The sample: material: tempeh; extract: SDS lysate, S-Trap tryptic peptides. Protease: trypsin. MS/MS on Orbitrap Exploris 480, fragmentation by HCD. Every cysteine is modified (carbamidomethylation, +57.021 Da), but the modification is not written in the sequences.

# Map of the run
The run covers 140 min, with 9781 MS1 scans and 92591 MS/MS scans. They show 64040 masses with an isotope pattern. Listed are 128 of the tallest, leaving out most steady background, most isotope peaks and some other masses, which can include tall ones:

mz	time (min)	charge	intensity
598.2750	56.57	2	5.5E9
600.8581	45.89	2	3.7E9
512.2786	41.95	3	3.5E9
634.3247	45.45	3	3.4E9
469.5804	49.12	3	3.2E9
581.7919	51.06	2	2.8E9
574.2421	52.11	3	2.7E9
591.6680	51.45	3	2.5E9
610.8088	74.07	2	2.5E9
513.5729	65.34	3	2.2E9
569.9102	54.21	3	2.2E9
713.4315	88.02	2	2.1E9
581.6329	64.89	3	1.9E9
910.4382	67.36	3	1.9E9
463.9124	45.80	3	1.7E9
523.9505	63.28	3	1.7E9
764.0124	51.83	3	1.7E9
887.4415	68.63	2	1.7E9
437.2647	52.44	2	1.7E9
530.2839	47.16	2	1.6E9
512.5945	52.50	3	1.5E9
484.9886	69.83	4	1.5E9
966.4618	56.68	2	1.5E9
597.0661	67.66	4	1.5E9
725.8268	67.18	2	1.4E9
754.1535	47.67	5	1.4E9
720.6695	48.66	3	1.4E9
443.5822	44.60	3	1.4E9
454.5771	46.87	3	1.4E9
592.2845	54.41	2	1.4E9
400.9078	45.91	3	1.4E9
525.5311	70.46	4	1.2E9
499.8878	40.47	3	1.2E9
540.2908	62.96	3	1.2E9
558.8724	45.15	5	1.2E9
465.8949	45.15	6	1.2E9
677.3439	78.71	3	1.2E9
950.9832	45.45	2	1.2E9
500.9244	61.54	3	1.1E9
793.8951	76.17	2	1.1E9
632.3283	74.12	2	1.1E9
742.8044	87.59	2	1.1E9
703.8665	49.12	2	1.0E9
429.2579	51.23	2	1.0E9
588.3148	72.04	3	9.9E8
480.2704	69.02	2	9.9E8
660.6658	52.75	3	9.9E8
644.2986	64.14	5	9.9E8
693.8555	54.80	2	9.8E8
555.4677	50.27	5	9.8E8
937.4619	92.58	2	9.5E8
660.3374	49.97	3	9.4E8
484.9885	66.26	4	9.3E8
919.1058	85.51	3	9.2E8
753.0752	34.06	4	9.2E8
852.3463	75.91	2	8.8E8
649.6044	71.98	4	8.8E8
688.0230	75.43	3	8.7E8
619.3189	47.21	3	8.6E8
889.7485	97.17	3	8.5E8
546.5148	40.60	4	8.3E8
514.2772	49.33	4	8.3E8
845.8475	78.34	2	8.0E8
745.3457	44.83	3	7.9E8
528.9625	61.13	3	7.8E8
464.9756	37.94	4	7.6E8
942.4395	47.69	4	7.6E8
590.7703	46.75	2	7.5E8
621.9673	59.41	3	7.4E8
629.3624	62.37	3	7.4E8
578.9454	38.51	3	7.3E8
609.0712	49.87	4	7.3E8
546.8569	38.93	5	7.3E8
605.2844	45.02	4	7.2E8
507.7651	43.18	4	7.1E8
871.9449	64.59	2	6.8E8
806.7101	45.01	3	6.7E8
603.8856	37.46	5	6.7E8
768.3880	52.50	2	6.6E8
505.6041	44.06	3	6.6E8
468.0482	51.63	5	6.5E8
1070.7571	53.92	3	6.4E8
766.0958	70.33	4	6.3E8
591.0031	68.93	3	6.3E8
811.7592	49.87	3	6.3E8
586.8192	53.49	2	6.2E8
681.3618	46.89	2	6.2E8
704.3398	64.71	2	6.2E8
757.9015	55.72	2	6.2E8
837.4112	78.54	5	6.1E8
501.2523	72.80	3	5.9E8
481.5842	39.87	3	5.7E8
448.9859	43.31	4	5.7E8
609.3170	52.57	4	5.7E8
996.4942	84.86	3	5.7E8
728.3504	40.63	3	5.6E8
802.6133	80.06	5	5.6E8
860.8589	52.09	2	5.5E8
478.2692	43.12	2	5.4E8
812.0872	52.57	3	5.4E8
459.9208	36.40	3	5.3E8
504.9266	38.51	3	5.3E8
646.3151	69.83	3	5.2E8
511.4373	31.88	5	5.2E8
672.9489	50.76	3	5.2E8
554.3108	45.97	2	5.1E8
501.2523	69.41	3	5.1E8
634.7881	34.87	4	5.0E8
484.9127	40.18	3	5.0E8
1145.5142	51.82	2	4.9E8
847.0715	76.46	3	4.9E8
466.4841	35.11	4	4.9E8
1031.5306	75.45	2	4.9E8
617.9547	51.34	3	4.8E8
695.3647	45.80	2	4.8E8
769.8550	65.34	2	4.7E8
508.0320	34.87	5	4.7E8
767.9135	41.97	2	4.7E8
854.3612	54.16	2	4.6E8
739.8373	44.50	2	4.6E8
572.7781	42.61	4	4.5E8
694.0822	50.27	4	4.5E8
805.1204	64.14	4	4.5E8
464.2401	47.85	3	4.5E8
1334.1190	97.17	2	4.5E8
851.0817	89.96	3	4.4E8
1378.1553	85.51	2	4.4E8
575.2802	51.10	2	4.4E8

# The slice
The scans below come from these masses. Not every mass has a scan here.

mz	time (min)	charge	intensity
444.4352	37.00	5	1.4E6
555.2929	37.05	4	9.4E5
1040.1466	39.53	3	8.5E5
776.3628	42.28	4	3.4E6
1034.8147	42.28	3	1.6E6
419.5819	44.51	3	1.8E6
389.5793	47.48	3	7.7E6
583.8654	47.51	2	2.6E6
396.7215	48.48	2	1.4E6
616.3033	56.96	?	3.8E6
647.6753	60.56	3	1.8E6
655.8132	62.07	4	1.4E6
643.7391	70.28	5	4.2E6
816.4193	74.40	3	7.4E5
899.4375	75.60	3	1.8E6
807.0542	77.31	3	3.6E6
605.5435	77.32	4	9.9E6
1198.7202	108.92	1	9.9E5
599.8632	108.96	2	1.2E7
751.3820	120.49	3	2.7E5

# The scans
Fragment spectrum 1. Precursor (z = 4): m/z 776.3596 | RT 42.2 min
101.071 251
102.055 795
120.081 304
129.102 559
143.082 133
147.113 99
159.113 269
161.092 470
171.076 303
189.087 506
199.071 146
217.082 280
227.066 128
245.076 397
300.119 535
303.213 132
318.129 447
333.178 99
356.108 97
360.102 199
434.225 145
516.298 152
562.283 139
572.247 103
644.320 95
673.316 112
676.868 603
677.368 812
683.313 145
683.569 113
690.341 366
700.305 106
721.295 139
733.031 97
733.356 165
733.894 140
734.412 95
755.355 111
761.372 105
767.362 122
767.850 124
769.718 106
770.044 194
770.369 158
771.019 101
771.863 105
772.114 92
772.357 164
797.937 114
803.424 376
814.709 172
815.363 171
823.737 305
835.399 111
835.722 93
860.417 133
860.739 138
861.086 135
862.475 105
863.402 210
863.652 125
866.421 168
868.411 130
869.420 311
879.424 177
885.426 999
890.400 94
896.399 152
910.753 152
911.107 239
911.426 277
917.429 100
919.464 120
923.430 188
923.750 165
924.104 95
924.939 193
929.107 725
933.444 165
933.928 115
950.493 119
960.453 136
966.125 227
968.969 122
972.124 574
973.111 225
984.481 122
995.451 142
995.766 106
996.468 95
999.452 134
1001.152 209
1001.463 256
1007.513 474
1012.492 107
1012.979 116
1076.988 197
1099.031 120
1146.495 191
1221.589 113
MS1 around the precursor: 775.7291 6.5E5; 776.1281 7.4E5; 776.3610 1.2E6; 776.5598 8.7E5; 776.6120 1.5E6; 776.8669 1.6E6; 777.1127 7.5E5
Peak labels:
y1 +K 147.113
y3 +GE 333.178
y4 +T 434.225
y5 +Q 562.283
y6 +Q 690.341
y7 +L 803.424
y8 +F 950.493
y9 +G 1007.513
y13++ 733.356
y16++ +SGK 869.420
y17++ +Q 933.444
y18++ +A 968.969
y19++ +S 1012.492
y23+++ 823.737
y24+++ +Q 866.421
y25+++ +G 885.426
y26+++ +M 929.107
y27+++ +E 972.124
b2 +TS 189.087
b3 +E 318.129
b21++ 1076.988
b25+++ 890.400
b26+++ +T 924.104
y1-H2O 129.102
y6-NH3 673.316
y16-H2O++ 860.417
y17-NH3++ 924.939
y18-NH3++ 960.453
b2-H2O 171.076
b3-H2O 300.119
a2 161.092
prec-H2O++++ 771.863
prec-NH3++++ 772.114
int(SE-H2O) 199.071
int(SE) 217.082
immonium Q 101.071
immonium E 102.055
immonium F 120.081
Call: TSEMGQSTKESAQSGKDNTQGFLQQTGEK
How sure: 0.99
Other possibilities: nothing close

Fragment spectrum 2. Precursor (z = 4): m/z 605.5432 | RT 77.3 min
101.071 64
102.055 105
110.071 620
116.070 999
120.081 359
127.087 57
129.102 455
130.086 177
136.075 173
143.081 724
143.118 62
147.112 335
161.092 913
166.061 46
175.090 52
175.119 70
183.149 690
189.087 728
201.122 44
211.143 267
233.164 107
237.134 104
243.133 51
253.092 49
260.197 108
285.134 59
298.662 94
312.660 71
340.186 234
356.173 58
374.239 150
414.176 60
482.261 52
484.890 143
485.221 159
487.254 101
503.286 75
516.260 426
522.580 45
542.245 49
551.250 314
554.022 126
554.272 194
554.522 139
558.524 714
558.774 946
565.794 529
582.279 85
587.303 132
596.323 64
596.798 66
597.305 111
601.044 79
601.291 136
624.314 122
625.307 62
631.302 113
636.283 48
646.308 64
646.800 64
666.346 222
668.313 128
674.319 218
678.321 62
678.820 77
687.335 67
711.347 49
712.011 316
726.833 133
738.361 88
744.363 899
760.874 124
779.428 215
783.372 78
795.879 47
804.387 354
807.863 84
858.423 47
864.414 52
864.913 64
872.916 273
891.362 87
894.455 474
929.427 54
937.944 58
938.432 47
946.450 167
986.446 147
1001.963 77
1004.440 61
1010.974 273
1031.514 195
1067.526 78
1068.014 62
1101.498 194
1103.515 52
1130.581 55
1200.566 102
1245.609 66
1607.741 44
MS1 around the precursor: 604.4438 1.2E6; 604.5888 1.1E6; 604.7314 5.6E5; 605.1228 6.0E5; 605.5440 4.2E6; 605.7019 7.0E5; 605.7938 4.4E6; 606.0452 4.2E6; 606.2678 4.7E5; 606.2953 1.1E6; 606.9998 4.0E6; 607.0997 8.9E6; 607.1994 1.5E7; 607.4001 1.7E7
Peak labels:
y1 +K 147.112
y2 +I 260.197
y4 +GG 374.239
y5 +E 503.286
y6 +Y 666.346
y7 +L 779.428
y8 +D 894.455
y9 +H 1031.514
y9++ 516.260
y10 +V 1130.581
y10++ 565.794
y11 +D 1245.609
y12++ +Q 687.335
y13++ +F 760.874
y14++ +S 804.387
y15++ +H 872.916
y15+++ 582.279
y16++ +F 946.450
y16+++ 631.302
y17++ +E 1010.974
y17+++ 674.319
y18+++ +I 712.011
y19+++ +P 744.363
y19++++ 558.524
b2 +ST 189.087
y1-H2O 129.102
y1-NH3 130.086
y12-NH3++ 678.820
y14-NH3++ 795.879
y16-NH3++ 937.944
y17-H2O++ 1001.963
b11-H2O++ 636.283
a2 161.092
prec-H2O++++ 601.044
prec-NH3++++ 601.291
int(PI-CO) 183.149
int(PI) 211.143
int(VH) 237.134
int(IE) 243.133
int(HD) 253.092
int(FH) 285.134
int(PIE) 340.186
int(EFH) 414.176
int(PIEF) 487.254
int(PIEFH) 624.314
int(PIEFHS) 711.347
immonium Q 101.071
immonium E 102.055
immonium H 110.071
immonium F 120.081
immonium Y 136.075
y19++++ iso1 558.774
Call: STPIEFHSFQDVHDLYEGGIK
How sure: 0.99
Other possibilities: nothing close

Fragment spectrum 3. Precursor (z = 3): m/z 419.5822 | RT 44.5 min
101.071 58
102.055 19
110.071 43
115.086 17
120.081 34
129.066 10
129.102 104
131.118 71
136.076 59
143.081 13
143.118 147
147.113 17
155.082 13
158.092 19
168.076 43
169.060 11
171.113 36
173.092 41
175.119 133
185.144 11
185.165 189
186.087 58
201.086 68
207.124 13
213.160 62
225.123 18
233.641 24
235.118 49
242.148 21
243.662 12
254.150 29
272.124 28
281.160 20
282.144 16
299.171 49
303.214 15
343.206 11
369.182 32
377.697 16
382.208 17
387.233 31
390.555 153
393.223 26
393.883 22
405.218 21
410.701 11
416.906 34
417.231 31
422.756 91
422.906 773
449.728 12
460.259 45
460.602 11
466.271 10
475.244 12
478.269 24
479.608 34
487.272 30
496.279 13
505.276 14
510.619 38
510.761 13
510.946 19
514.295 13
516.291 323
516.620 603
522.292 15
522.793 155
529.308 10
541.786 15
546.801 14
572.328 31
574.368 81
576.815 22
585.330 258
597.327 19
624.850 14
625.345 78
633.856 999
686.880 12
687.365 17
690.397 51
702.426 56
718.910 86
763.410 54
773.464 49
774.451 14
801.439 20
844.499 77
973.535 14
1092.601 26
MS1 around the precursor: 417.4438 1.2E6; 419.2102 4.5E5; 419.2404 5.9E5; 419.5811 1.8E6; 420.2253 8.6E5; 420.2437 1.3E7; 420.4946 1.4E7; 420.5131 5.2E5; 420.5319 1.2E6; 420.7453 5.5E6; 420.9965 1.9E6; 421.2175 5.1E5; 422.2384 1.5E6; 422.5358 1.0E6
Peak labels:
y1 +R 175.119
y2 +K 303.214
y5 +SAL 574.368
y6 +Q 702.426
y7 +A 773.464
y7++ 387.233
y8 +A 844.499
y8++ 422.756
y9 +E 973.535
y9++ 487.272
y10++ +A 522.793
y11++ +V 572.328
b2 +LV 213.160
y1-NH3 158.092
y6-NH3++ 343.206
y9-H2O++ 478.269
b5-H2O 466.271
a2 185.165
immonium Q 101.071
immonium E 102.055
Call: LVAEAAQSALKR
How sure: 0.99
Other possibilities: nothing close

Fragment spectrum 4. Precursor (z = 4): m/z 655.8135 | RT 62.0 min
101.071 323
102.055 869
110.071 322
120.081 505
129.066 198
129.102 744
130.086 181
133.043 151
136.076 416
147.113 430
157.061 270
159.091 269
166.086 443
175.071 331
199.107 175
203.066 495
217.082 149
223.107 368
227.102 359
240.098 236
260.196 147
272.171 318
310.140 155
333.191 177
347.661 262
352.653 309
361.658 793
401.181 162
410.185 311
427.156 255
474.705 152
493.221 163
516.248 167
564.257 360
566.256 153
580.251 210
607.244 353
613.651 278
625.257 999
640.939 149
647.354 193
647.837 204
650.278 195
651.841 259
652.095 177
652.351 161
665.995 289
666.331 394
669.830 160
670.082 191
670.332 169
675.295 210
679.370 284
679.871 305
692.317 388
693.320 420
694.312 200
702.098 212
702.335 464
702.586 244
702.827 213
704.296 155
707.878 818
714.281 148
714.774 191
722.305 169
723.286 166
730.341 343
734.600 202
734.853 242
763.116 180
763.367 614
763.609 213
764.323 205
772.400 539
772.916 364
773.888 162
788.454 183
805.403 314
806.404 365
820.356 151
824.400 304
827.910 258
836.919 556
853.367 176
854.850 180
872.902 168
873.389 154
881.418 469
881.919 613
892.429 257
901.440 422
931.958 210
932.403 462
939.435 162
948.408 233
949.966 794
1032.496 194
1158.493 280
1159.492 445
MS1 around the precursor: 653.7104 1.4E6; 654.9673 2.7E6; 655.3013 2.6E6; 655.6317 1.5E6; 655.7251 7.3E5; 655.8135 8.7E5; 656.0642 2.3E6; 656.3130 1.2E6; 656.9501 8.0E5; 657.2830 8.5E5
Peak labels:
y1 +K 147.113
y2 +I 260.196
y11++ 679.370
y12++ +G 707.878
y13++ +E 772.400
y14++ +E 836.919
y15++ +E 901.440
y16++ +P 949.966
y17+++ +P 665.995
b2 +TP 199.107
b6 625.257
b7 +P 722.305
b7++ 361.658
b8++ +P 410.185
b9 +E 948.408
b9++ 474.705
y1-H2O 129.102
y1-NH3 130.086
y14-H2O++ 827.910
y15-H2O++ 892.429
b6-H2O 607.244
b7-H2O 704.296
b7-H2O++ 352.653
b8-H2O++ 401.181
a7 694.312
int(HSDS) 427.156
immonium Q 101.071
immonium E 102.055
immonium H 110.071
immonium W 159.091
y17+++ iso1 666.331
y11++ iso1 679.871
Call: TPHSDSPPEEEGPQDTKGVWWIK
How sure: 0.99
Other possibilities: nothing close
Another precursor seems to contribute: SDDTLREDPELQACWK/3 at m/z 654.97, with b2 203.066, y2 333.191, y3 493.221, y4 564.257, y5 692.317, y6 805.403, b10 1158.493

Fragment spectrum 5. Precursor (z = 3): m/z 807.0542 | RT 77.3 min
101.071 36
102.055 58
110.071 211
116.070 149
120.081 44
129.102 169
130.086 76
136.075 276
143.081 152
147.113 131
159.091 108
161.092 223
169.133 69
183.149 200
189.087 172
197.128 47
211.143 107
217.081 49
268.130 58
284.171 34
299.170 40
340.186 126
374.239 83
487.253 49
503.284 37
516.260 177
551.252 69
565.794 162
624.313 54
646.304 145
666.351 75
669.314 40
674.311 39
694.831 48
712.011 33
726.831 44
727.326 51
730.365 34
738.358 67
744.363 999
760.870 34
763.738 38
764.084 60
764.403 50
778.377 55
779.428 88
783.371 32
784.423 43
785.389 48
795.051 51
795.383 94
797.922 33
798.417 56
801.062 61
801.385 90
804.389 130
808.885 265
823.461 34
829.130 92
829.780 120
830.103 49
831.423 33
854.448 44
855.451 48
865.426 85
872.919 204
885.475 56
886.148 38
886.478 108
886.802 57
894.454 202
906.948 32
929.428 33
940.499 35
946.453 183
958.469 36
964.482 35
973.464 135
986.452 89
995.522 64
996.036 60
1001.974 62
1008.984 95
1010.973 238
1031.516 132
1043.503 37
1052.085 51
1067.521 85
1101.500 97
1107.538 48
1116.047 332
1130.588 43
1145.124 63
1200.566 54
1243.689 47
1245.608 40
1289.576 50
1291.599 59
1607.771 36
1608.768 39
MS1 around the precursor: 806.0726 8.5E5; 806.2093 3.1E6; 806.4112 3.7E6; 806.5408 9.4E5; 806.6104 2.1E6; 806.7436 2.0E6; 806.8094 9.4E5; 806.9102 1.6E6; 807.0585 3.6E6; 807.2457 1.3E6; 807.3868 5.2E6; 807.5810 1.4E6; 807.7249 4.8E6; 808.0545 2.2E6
Same neutral mass as scan 2, at another charge and at about the same time. Recurring here: that scan's y11, y13++, y14++, y15++, y16++, y17++, y18+++ and y19+++.
Peak labels:
y1 +K 147.113
y4 +GGI 374.239
y5 +E 503.284
y6 +Y 666.351
y7 +L 779.428
y8 +D 894.454
y9 +H 1031.516
y9++ 516.260
y10 +V 1130.588
y10++ 565.794
y11 +D 1245.608
y13++ +FQ 760.870
y14 +S 1607.771
y14++ 804.389
y15++ +H 872.919
y16++ +F 946.453
y17++ +E 1010.973
y18++ +I 1067.521
y18+++ 712.011
y19++ +P 1116.047
y19+++ 744.363
b2 +ST 189.087
b11 1289.576
b12++ +V 694.831
y1-H2O 129.102
y1-NH3 130.086
y14-H2O++ 795.383
y17-H2O++ 1001.974
y19-NH3++ 1107.538
b3-H2O 268.130
a2 161.092
prec-H2O+++ 801.062
prec-NH3+++ 801.385
int(PI-CO) 183.149
int(PI) 211.143
int(PIE) 340.186
int(PIEF) 487.253
int(PIEFH) 624.313
immonium Q 101.071
immonium E 102.055
immonium H 110.071
immonium F 120.081
immonium Y 136.075
y14 iso1 1608.768
Call: STPIEFHSFQDVHDLYEGGIK
How sure: 0.99
Other possibilities: nothing close

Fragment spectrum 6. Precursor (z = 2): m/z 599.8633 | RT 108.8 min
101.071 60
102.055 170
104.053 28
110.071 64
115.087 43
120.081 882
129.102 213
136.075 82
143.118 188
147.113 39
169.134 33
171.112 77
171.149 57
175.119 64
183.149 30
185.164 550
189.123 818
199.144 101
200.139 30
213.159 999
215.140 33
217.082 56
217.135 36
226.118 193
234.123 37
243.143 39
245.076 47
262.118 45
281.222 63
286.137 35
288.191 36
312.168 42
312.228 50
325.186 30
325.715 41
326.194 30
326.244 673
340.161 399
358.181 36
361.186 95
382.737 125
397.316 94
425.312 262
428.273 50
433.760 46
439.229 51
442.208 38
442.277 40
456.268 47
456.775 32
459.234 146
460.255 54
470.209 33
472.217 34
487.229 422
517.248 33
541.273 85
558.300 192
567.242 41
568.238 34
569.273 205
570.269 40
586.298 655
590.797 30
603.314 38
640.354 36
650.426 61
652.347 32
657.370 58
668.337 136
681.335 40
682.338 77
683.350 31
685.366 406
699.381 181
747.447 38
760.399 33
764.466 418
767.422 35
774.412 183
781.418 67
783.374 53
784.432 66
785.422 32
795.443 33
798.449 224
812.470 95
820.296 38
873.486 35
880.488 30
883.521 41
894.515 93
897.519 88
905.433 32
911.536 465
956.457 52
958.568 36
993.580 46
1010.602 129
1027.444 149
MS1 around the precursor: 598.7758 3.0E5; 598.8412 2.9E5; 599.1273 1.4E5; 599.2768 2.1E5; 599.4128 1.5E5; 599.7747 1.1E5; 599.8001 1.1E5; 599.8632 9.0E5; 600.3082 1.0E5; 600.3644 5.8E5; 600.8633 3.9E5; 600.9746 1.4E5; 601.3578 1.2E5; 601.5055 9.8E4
Peak labels:
y2 +VA 189.123
y3 +V 288.191
y7 774.412
y8 +V 873.486
b2 +VL 213.159
b3 +I 326.244
b4 +V 425.312
b6 +PQ 650.426
b7 +N 764.466
b8 +F 911.536
b9 +V 1010.602
y2-H2O 171.112
b7-NH3 747.447
b8-NH3 894.515
b9-NH3 993.580
a2 185.164
a4 397.316
int(VV-CO) 171.149
int(VV) 199.144
int(PQ) 226.118
int(NF-CO) 234.123
int(NF) 262.118
int(VPQ) 325.186
int(PQN) 340.161
int(NFV) 361.186
int(VPQN) 439.229
int(NFVV) 460.255
int(PQNF) 487.229
int(PQNFV) 586.298
int(PQNFVV) 685.366
immonium Q 101.071
immonium F 120.081
Call: VLIVPQNFVVA
How sure: 0.99
Other possibilities: nothing close

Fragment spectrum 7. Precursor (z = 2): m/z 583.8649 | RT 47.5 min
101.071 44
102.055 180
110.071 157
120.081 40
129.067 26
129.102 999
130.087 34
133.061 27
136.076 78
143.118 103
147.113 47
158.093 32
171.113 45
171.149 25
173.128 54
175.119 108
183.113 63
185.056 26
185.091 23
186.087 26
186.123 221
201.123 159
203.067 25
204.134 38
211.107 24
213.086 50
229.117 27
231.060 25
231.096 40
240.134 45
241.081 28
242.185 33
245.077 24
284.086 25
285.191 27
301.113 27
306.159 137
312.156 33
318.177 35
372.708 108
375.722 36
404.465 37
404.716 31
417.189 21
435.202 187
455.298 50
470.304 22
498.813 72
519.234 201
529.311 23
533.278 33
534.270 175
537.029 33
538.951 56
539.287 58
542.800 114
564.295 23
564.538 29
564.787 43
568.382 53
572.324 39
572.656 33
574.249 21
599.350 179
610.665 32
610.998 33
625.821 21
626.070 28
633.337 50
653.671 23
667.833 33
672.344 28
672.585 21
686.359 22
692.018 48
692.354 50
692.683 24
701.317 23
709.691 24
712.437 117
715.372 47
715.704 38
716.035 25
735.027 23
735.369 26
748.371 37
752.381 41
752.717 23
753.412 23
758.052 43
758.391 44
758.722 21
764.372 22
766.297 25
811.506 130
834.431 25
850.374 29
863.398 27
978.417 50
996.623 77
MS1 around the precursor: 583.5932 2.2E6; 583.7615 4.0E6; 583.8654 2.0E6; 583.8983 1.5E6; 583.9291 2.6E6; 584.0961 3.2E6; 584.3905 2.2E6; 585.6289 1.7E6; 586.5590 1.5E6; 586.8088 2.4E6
Peak labels:
y1 +K 147.113
y2 +G 204.134
y3 +N 318.177
y6 +PAL 599.350
y7 +L 712.437
y8 +V 811.506
y9++ +K 470.304
y10 +G 996.623
y10++ 498.813
b2 +AV 171.113
b5 +GKV 455.298
b6 +L 568.382
y1-H2O 129.102
y1-NH3 130.087
y2-H2O 186.123
a2 143.118
Call: AVGKVLPALNGK
How sure: 0.99
Other possibilities: nothing close
Another precursor seems to contribute: IKETVVGKDDDDDDDHGDGHGGLKDDDVVEMR/6 at m/z 583.59, with y1 175.119, b2 242.185, y2 306.159, y3 435.202, y4 534.270, y5 633.337, y6 748.371, y7 863.398, y8 978.417

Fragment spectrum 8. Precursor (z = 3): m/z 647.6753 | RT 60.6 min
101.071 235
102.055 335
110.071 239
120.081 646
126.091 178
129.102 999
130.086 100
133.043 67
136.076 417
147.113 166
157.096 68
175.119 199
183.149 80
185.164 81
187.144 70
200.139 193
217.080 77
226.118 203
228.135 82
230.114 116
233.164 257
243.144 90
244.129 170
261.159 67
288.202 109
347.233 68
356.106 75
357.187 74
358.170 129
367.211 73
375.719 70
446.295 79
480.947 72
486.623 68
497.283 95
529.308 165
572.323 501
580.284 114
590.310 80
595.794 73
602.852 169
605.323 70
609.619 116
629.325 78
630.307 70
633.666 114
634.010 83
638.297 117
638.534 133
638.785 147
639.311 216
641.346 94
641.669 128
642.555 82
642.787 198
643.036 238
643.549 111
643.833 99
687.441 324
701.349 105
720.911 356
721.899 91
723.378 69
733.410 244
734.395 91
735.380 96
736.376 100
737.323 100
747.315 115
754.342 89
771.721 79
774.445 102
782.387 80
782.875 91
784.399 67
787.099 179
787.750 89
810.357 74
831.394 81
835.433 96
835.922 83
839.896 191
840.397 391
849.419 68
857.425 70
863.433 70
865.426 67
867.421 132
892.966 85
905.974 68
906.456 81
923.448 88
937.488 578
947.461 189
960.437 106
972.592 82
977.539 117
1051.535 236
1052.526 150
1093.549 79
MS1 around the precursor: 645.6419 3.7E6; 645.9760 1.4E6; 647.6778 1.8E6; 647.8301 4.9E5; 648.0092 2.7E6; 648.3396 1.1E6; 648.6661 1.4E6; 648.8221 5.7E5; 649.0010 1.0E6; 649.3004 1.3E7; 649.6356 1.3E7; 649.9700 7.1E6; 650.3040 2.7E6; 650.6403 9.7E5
Peak labels: -
Call: no peptide assigned

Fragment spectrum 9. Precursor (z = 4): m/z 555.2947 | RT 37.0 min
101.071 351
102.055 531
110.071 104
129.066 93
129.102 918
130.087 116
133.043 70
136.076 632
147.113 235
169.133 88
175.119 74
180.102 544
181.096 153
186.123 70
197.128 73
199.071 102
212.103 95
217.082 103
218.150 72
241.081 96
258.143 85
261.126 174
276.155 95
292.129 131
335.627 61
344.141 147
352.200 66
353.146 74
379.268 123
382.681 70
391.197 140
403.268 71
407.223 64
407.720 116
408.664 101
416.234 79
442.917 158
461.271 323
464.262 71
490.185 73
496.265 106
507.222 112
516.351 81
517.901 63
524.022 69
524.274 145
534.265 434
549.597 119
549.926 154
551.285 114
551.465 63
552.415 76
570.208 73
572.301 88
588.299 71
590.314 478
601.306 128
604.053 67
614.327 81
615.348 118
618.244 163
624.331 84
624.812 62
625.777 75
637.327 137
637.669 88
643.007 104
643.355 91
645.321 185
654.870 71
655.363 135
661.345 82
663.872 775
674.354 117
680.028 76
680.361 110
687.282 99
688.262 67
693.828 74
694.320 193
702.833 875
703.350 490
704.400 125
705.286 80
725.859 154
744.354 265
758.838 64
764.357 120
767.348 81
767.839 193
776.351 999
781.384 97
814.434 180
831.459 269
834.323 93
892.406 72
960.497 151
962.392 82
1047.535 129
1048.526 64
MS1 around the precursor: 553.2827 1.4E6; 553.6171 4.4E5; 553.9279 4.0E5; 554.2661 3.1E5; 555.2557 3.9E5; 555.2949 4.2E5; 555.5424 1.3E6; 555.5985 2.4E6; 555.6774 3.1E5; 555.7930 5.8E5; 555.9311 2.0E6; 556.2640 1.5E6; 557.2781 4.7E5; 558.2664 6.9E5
Peak labels:
y1 +K 147.113
y2 +A 218.150
y4 +GK 403.268
y5 +I 516.351
y7++ +LK 379.268
y11++ 615.348
y12++ +P 663.872
y12+++ 442.917
y18+++ 643.007
b2 +YQ 292.129
b7 764.357
b7++ 382.681
y1-H2O 129.102
y1-NH3 130.087
y12-H2O++ 654.870
y12-NH3++ 655.363
immonium Q 101.071
immonium Y 136.076
Call: YQTKGDAQPNQDDLKIGKAK
How sure: 0.90
Other possibilities: nothing close
Another precursor seems to contribute: IM(ox)DNQSEQLEGKEK/3 at m/z 555.60, with b2 261.126, y2 276.155, y4 461.271, y5 590.314, b6 705.286, y7 831.459, y8 960.497, b8 962.392, y9 1047.535

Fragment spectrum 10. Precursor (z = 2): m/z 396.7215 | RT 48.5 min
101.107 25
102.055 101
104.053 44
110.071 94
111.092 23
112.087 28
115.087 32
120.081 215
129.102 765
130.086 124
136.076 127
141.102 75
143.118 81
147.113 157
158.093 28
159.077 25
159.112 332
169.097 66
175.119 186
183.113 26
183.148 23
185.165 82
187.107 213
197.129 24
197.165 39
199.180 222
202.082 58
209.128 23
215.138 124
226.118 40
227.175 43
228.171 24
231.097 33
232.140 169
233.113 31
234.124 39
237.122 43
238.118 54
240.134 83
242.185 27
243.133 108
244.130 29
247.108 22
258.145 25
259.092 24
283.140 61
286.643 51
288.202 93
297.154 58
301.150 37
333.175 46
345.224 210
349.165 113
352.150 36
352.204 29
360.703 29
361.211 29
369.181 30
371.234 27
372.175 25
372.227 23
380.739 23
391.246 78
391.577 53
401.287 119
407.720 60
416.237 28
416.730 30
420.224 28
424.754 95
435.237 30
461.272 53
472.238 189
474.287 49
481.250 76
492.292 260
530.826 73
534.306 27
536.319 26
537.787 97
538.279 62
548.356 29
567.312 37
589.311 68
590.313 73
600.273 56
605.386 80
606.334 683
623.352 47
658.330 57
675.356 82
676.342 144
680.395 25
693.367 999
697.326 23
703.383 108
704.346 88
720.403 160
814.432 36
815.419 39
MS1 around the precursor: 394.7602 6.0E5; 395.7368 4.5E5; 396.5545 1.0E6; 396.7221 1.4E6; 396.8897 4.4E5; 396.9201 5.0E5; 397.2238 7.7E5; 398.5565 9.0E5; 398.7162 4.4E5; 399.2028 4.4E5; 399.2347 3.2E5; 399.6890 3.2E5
Peak labels:
y1 +R 175.119
y2 +G 232.140
y3 +L 345.224
y4 +F 492.292
y5 +N 606.334
y6 +S 693.367
b2 +VS 187.107
b3 +N 301.150
y1-NH3 158.093
y5-NH3 589.311
y6-H2O 675.356
y6-NH3 676.342
b2-H2O 169.097
b3-H2O 283.140
a2 159.112
int(SN) 202.082
immonium R-NH3 112.087
immonium F 120.081
Call: VSNFLGR
How sure: 0.99
Other possibilities: nothing close

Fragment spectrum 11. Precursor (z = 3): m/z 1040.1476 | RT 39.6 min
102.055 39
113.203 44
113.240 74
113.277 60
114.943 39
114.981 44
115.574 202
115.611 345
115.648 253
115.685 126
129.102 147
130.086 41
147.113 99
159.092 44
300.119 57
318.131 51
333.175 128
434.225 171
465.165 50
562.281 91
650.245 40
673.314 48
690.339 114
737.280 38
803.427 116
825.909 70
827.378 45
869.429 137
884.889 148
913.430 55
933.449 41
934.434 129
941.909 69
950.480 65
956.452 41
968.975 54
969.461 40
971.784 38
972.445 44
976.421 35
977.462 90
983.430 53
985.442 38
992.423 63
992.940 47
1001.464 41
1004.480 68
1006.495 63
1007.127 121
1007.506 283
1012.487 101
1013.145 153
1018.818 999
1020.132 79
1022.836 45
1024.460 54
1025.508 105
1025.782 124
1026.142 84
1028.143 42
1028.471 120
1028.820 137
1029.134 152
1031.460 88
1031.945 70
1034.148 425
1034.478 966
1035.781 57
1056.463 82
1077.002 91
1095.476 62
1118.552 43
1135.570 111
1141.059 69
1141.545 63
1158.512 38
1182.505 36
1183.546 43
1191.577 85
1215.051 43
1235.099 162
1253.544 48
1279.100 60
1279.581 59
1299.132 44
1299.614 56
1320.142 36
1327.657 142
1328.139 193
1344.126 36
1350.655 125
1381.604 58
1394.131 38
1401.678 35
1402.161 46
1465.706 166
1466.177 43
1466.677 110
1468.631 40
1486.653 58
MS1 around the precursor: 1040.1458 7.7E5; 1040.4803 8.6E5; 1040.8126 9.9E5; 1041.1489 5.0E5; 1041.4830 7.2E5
Relative to scan 1, this peptide measures about 16.01 Da heavier. The peaks in common include scan 1's y6, y7, y8, y9, y16++, y17++, y18++ and y19++. Moved by the same mass, divided by the ion's charge: that scan's y26+++ to 934.434.
Peak labels:
y1 +K 147.113
y3 +GE 333.175
y4 +T 434.225
y5 +Q 562.281
y6 +Q 690.339
y7 +L 803.427
y8 +F 950.480
y9 +G 1007.506
y10 +Q 1135.570
y12 +NT 1350.655
y13 +D 1465.706
y15++ +GK 825.909
y16++ +S 869.429
y17++ +Q 933.449
y18++ +A 968.975
y19++ +S 1012.487
y20++ +E 1077.002
y21++ +K 1141.059
y22++ +T 1191.577
y23++ +S 1235.099
y24++ +Q 1299.132
y25++ +G 1327.657
y26+++ +M(ox) 934.434
b3 +TSE 318.131
b4 +M(ox) 465.165
b6 +GQ 650.245
b7 +S 737.280
b10 +TKE 1095.476
b11 +S 1182.505
b12 +A 1253.544
b13 +Q 1381.604
b14 +S 1468.631
b16++ +GK 827.378
b17++ +D 884.889
b18++ +N 941.909
b19++ +T 992.423
b20++ +Q 1056.463
b22++ +GF 1158.512
b23++ +L 1215.051
b24++ +Q 1279.100
b28++ 1486.653
y1-H2O 129.102
y1-NH3 130.086
y6-NH3 673.314
y10-NH3 1118.552
b3-H2O 300.119
b10-CH4SO 1031.460
b19-H2O++ 983.430
prec-CH4SO+++ 1018.818
prec-H2O+++ 1034.148
prec-NH3+++ 1034.478
immonium E 102.055
Call: TSEM(ox)GQSTKESAQSGKDNTQGFLQQTGEK
How sure: 0.99
Other possibilities: nothing close

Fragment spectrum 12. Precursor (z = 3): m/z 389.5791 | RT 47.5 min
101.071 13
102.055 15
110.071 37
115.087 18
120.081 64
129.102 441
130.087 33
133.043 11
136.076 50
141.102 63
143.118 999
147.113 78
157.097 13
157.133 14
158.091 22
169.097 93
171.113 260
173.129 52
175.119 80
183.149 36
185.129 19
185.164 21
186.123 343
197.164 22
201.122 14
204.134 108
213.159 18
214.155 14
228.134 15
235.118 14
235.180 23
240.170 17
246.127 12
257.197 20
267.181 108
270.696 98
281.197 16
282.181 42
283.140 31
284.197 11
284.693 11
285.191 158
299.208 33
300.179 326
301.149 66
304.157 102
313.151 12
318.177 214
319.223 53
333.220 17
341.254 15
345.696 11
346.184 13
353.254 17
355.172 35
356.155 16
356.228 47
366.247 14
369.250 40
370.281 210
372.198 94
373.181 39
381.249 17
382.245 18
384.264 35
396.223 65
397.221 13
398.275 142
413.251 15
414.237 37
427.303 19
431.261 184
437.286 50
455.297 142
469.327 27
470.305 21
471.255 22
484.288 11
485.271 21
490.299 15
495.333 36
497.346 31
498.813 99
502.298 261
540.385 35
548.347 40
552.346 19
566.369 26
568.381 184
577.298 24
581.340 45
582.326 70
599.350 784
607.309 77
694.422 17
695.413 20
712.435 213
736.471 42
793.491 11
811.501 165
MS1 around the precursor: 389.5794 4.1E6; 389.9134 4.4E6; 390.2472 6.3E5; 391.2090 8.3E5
The same neutral mass as scan 7, at another charge and at about the same time. Shared peaks include scan 7's y1, y2, y3, y6, y7, y8, y9++ and y10++.
Peak labels:
y1 +K 147.113
y2 +G 204.134
y3 +N 318.177
y4 +L 431.261
y5 +A 502.298
y6 +P 599.350
y6++ 300.179
y7 +L 712.435
y8 +V 811.501
y9++ +K 470.305
y10++ +G 498.813
y11++ +V 548.347
b2 +AV 171.113
b3 +G 228.134
b4 +K 356.228
b5 +V 455.297
b6 +L 568.381
b6++ 284.693
b7++ +P 333.220
b8 +A 736.471
y1-H2O 129.102
y1-NH3 130.087
y2-H2O 186.123
y3-NH3 301.149
y4-H2O 413.251
y4-NH3 414.237
y5-NH3 485.271
y6-NH3 582.326
y7-NH3 695.413
y10-NH3++ 490.299
b5-H2O 437.286
a2 143.118
a5 427.303
a6 540.385
int(PA-CO) 141.102
int(VG) 157.097
int(AL-CO) 157.133
int(PA) 169.097
int(AL) 185.129
int(VL-CO) 185.164
int(VL) 213.159
int(LPA) 282.181
int(VGK) 285.191
int(KVL) 341.254
int(VLPA) 381.249
int(PALN) 396.223
int(GKVL) 398.275
Call: AVGKVLPALNGK
How sure: 0.99
Other possibilities: nothing close

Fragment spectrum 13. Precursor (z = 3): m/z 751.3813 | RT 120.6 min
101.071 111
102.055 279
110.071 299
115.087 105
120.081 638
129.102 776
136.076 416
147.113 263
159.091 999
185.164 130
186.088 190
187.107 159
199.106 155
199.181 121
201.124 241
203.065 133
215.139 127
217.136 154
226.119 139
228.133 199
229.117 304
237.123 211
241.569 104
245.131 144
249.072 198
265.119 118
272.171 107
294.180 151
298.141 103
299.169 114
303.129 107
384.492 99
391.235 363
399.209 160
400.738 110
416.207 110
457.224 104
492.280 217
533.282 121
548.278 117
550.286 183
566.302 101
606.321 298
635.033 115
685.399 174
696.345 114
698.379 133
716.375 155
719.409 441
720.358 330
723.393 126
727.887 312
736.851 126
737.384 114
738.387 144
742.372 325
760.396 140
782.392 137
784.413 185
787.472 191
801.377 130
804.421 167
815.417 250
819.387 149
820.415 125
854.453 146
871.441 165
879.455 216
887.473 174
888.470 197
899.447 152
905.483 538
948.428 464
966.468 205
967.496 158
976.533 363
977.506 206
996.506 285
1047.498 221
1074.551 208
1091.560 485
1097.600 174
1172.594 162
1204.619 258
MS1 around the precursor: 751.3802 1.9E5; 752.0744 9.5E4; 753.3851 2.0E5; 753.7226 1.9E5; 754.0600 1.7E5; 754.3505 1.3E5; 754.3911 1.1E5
Peak labels:
y1 +K 147.113
y2 +F 294.180
y3 +P 391.235
y4 +T 492.280
y5 +N 606.321
y6 +L 719.409
y7 +W 905.483
y8 +A 976.533
y9 +D 1091.560
y10 +L 1204.619
b2 +YT 265.119
b8 819.387
b9 +E 948.428
b10 +V 1047.498
y1-H2O 129.102
y7-H2O 887.473
y7-NH3 888.470
b8-H2O 801.377
a2 237.123
int(PEA) 298.141
immonium E 102.055
immonium F 120.081
immonium Y 136.076
immonium W 159.091
Call: YTSPEAAVEVLDAWLNTPFK picked at isotope +1
How sure: 0.99
Other possibilities: nothing close

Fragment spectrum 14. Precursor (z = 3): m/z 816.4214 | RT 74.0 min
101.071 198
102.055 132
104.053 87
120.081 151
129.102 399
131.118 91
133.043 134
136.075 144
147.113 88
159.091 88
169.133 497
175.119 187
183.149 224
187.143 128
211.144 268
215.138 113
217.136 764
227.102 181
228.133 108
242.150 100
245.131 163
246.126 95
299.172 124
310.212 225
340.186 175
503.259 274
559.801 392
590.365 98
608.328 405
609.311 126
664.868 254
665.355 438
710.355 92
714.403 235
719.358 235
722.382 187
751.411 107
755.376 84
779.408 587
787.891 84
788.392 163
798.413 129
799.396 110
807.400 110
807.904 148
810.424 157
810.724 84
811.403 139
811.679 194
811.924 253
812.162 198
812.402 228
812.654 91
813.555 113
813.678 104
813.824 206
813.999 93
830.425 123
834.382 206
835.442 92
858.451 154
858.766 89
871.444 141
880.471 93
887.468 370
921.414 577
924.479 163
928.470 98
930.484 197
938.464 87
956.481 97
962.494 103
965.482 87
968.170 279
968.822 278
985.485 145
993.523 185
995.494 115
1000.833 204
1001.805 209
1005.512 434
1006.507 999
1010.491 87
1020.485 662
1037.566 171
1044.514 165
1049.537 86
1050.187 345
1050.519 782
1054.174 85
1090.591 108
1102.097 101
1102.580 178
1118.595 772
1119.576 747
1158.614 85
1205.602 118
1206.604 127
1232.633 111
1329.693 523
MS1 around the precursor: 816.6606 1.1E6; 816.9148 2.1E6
Peak labels:
y1 +K 147.113
y7 719.358
y8 +D 834.382
y9 +S 921.414
y10 +V 1020.485
y12 +LV 1232.633
y13 +P 1329.693
y13++ 665.355
b7 779.408
b9 +PE 1005.512
b9++ 503.259
b10 +L 1118.595
b10++ 559.801
b11++ +P 608.328
b12++ +L 664.868
b13++ +V 714.403
y1-H2O 129.102
b8-H2O 858.451
prec-H2O+++ 810.424
int(PLV) 310.212
int(PEL) 340.186
immonium E 102.055
Call: GHRIESVPELPLVVSDSAEGVEK
How sure: 0.90
Other possibilities: nothing close

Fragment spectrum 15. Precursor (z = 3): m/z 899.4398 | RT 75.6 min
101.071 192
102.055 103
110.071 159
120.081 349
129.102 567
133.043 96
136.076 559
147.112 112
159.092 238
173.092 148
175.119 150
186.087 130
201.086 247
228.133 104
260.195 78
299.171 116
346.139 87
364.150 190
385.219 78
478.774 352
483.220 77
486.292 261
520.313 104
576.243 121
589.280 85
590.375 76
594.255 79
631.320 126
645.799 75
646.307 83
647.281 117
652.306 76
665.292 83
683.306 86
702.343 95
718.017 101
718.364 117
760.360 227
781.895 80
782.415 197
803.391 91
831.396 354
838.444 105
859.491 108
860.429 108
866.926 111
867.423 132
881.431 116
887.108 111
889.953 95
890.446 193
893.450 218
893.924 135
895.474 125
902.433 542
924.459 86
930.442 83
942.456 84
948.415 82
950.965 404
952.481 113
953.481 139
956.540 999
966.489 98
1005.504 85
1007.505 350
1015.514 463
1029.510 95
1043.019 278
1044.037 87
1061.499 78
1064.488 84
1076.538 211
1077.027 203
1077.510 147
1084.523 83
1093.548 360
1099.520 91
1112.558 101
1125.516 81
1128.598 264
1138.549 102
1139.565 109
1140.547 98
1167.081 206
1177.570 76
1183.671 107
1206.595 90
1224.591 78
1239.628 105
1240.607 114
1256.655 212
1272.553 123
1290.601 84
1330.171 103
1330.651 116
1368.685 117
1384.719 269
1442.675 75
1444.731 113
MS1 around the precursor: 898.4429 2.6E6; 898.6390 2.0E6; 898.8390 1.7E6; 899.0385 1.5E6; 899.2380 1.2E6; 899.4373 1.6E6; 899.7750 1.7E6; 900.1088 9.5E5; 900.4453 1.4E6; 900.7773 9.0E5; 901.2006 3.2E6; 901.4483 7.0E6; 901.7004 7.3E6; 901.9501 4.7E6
Peak labels:
y1 +K 147.112
y5 520.313
y8 +PEI 859.491
y9 +P 956.540
y9++ 478.774
y12 +GGL 1183.671
y19++ 893.450
y20++ +D 950.965
y21++ +I 1007.505
y22++ +A 1043.019
y23++ +T 1093.548
y24++ +F 1167.081
b2 +EA 201.086
b3 +Y 364.150
b6 +FTA 683.306
y1-H2O 129.102
y20-NH3++ 942.456
b3-H2O 346.139
b5-H2O 594.255
b6-H2O 665.292
a1 102.055
a2 173.092
int(GGL) 228.133
int(AYFT) 483.220
immonium F 120.081
immonium Y 136.076
Call: EAYFTAIDGTGADNSGGLPPEISSAKK
How sure: 0.99
Other possibilities: nothing close

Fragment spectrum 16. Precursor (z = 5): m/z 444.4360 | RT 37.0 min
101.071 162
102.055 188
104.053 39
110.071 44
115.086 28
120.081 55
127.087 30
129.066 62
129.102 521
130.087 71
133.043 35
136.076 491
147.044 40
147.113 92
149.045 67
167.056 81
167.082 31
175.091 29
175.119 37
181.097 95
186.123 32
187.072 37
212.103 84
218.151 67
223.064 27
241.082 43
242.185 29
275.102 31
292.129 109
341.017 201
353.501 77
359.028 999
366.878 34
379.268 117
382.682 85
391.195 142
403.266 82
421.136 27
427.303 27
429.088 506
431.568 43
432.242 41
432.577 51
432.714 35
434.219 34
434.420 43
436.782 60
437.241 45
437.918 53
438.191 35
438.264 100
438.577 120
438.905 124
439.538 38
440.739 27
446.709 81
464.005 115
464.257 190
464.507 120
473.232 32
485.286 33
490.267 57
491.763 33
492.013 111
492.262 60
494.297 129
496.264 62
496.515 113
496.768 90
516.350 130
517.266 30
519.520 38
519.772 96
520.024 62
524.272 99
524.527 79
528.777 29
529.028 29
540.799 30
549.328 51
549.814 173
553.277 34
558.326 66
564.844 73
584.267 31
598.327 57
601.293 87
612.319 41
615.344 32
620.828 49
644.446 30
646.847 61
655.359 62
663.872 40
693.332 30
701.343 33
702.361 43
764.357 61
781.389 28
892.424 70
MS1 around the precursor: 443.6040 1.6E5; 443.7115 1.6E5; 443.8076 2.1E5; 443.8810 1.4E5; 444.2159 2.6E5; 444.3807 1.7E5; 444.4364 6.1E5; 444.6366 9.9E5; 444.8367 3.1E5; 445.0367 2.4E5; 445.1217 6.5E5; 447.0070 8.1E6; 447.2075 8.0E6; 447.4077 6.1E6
The same neutral mass as scan 9, at another charge and at about the same time. Shared peaks include scan 9's b7++, y1, y2, y4, y5, y7++, y11++ and y12++.
Peak labels:
y1 +K 147.113
y2 +A 218.151
y4 +GK 403.266
y5 +I 516.350
y6 +K 644.446
y7++ +L 379.268
y8++ +D 436.782
y9++ +D 494.297
y10++ +Q 558.326
y11++ +N 615.344
y12++ +P 663.872
b2 +YQ 292.129
b7 764.357
b7++ 382.682
b8 +Q 892.424
b8++ 446.709
y1-H2O 129.102
y1-NH3 130.087
y9-H2O++ 485.286
y10-NH3++ 549.814
y12-NH3++ 655.359
b2-NH3 275.102
int(KIGK) 427.303
immonium Q 101.071
immonium Y 136.076
Call: YQTKGDAQPNQDDLKIGKAK
How sure: 0.99
Other possibilities: nothing close

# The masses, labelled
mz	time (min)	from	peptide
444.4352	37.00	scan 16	YQTKGDAQPNQDDLKIGKAK
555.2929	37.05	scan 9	YQTKGDAQPNQDDLKIGKAK
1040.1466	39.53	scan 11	TSEM(ox)GQSTKESAQSGKDNTQGFLQQTGEK
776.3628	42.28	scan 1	TSEMGQSTKESAQSGKDNTQGFLQQTGEK
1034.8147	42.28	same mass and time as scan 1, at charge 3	TSEMGQSTKESAQSGKDNTQGFLQQTGEK
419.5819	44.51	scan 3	LVAEAAQSALKR
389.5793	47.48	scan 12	AVGKVLPALNGK
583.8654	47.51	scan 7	AVGKVLPALNGK
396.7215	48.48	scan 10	VSNFLGR
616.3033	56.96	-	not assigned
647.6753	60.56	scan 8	not assigned
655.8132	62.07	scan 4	TPHSDSPPEEEGPQDTKGVWWIK
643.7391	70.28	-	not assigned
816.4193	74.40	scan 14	GHRIESVPELPLVVSDSAEGVEK
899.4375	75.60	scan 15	EAYFTAIDGTGADNSGGLPPEISSAKK
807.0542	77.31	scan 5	STPIEFHSFQDVHDLYEGGIK
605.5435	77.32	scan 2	STPIEFHSFQDVHDLYEGGIK
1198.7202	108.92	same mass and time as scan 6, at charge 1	VLIVPQNFVVA
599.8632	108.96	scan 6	VLIVPQNFVVA
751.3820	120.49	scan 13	YTSPEAAVEVLDAWLNTPFK picked at isotope +1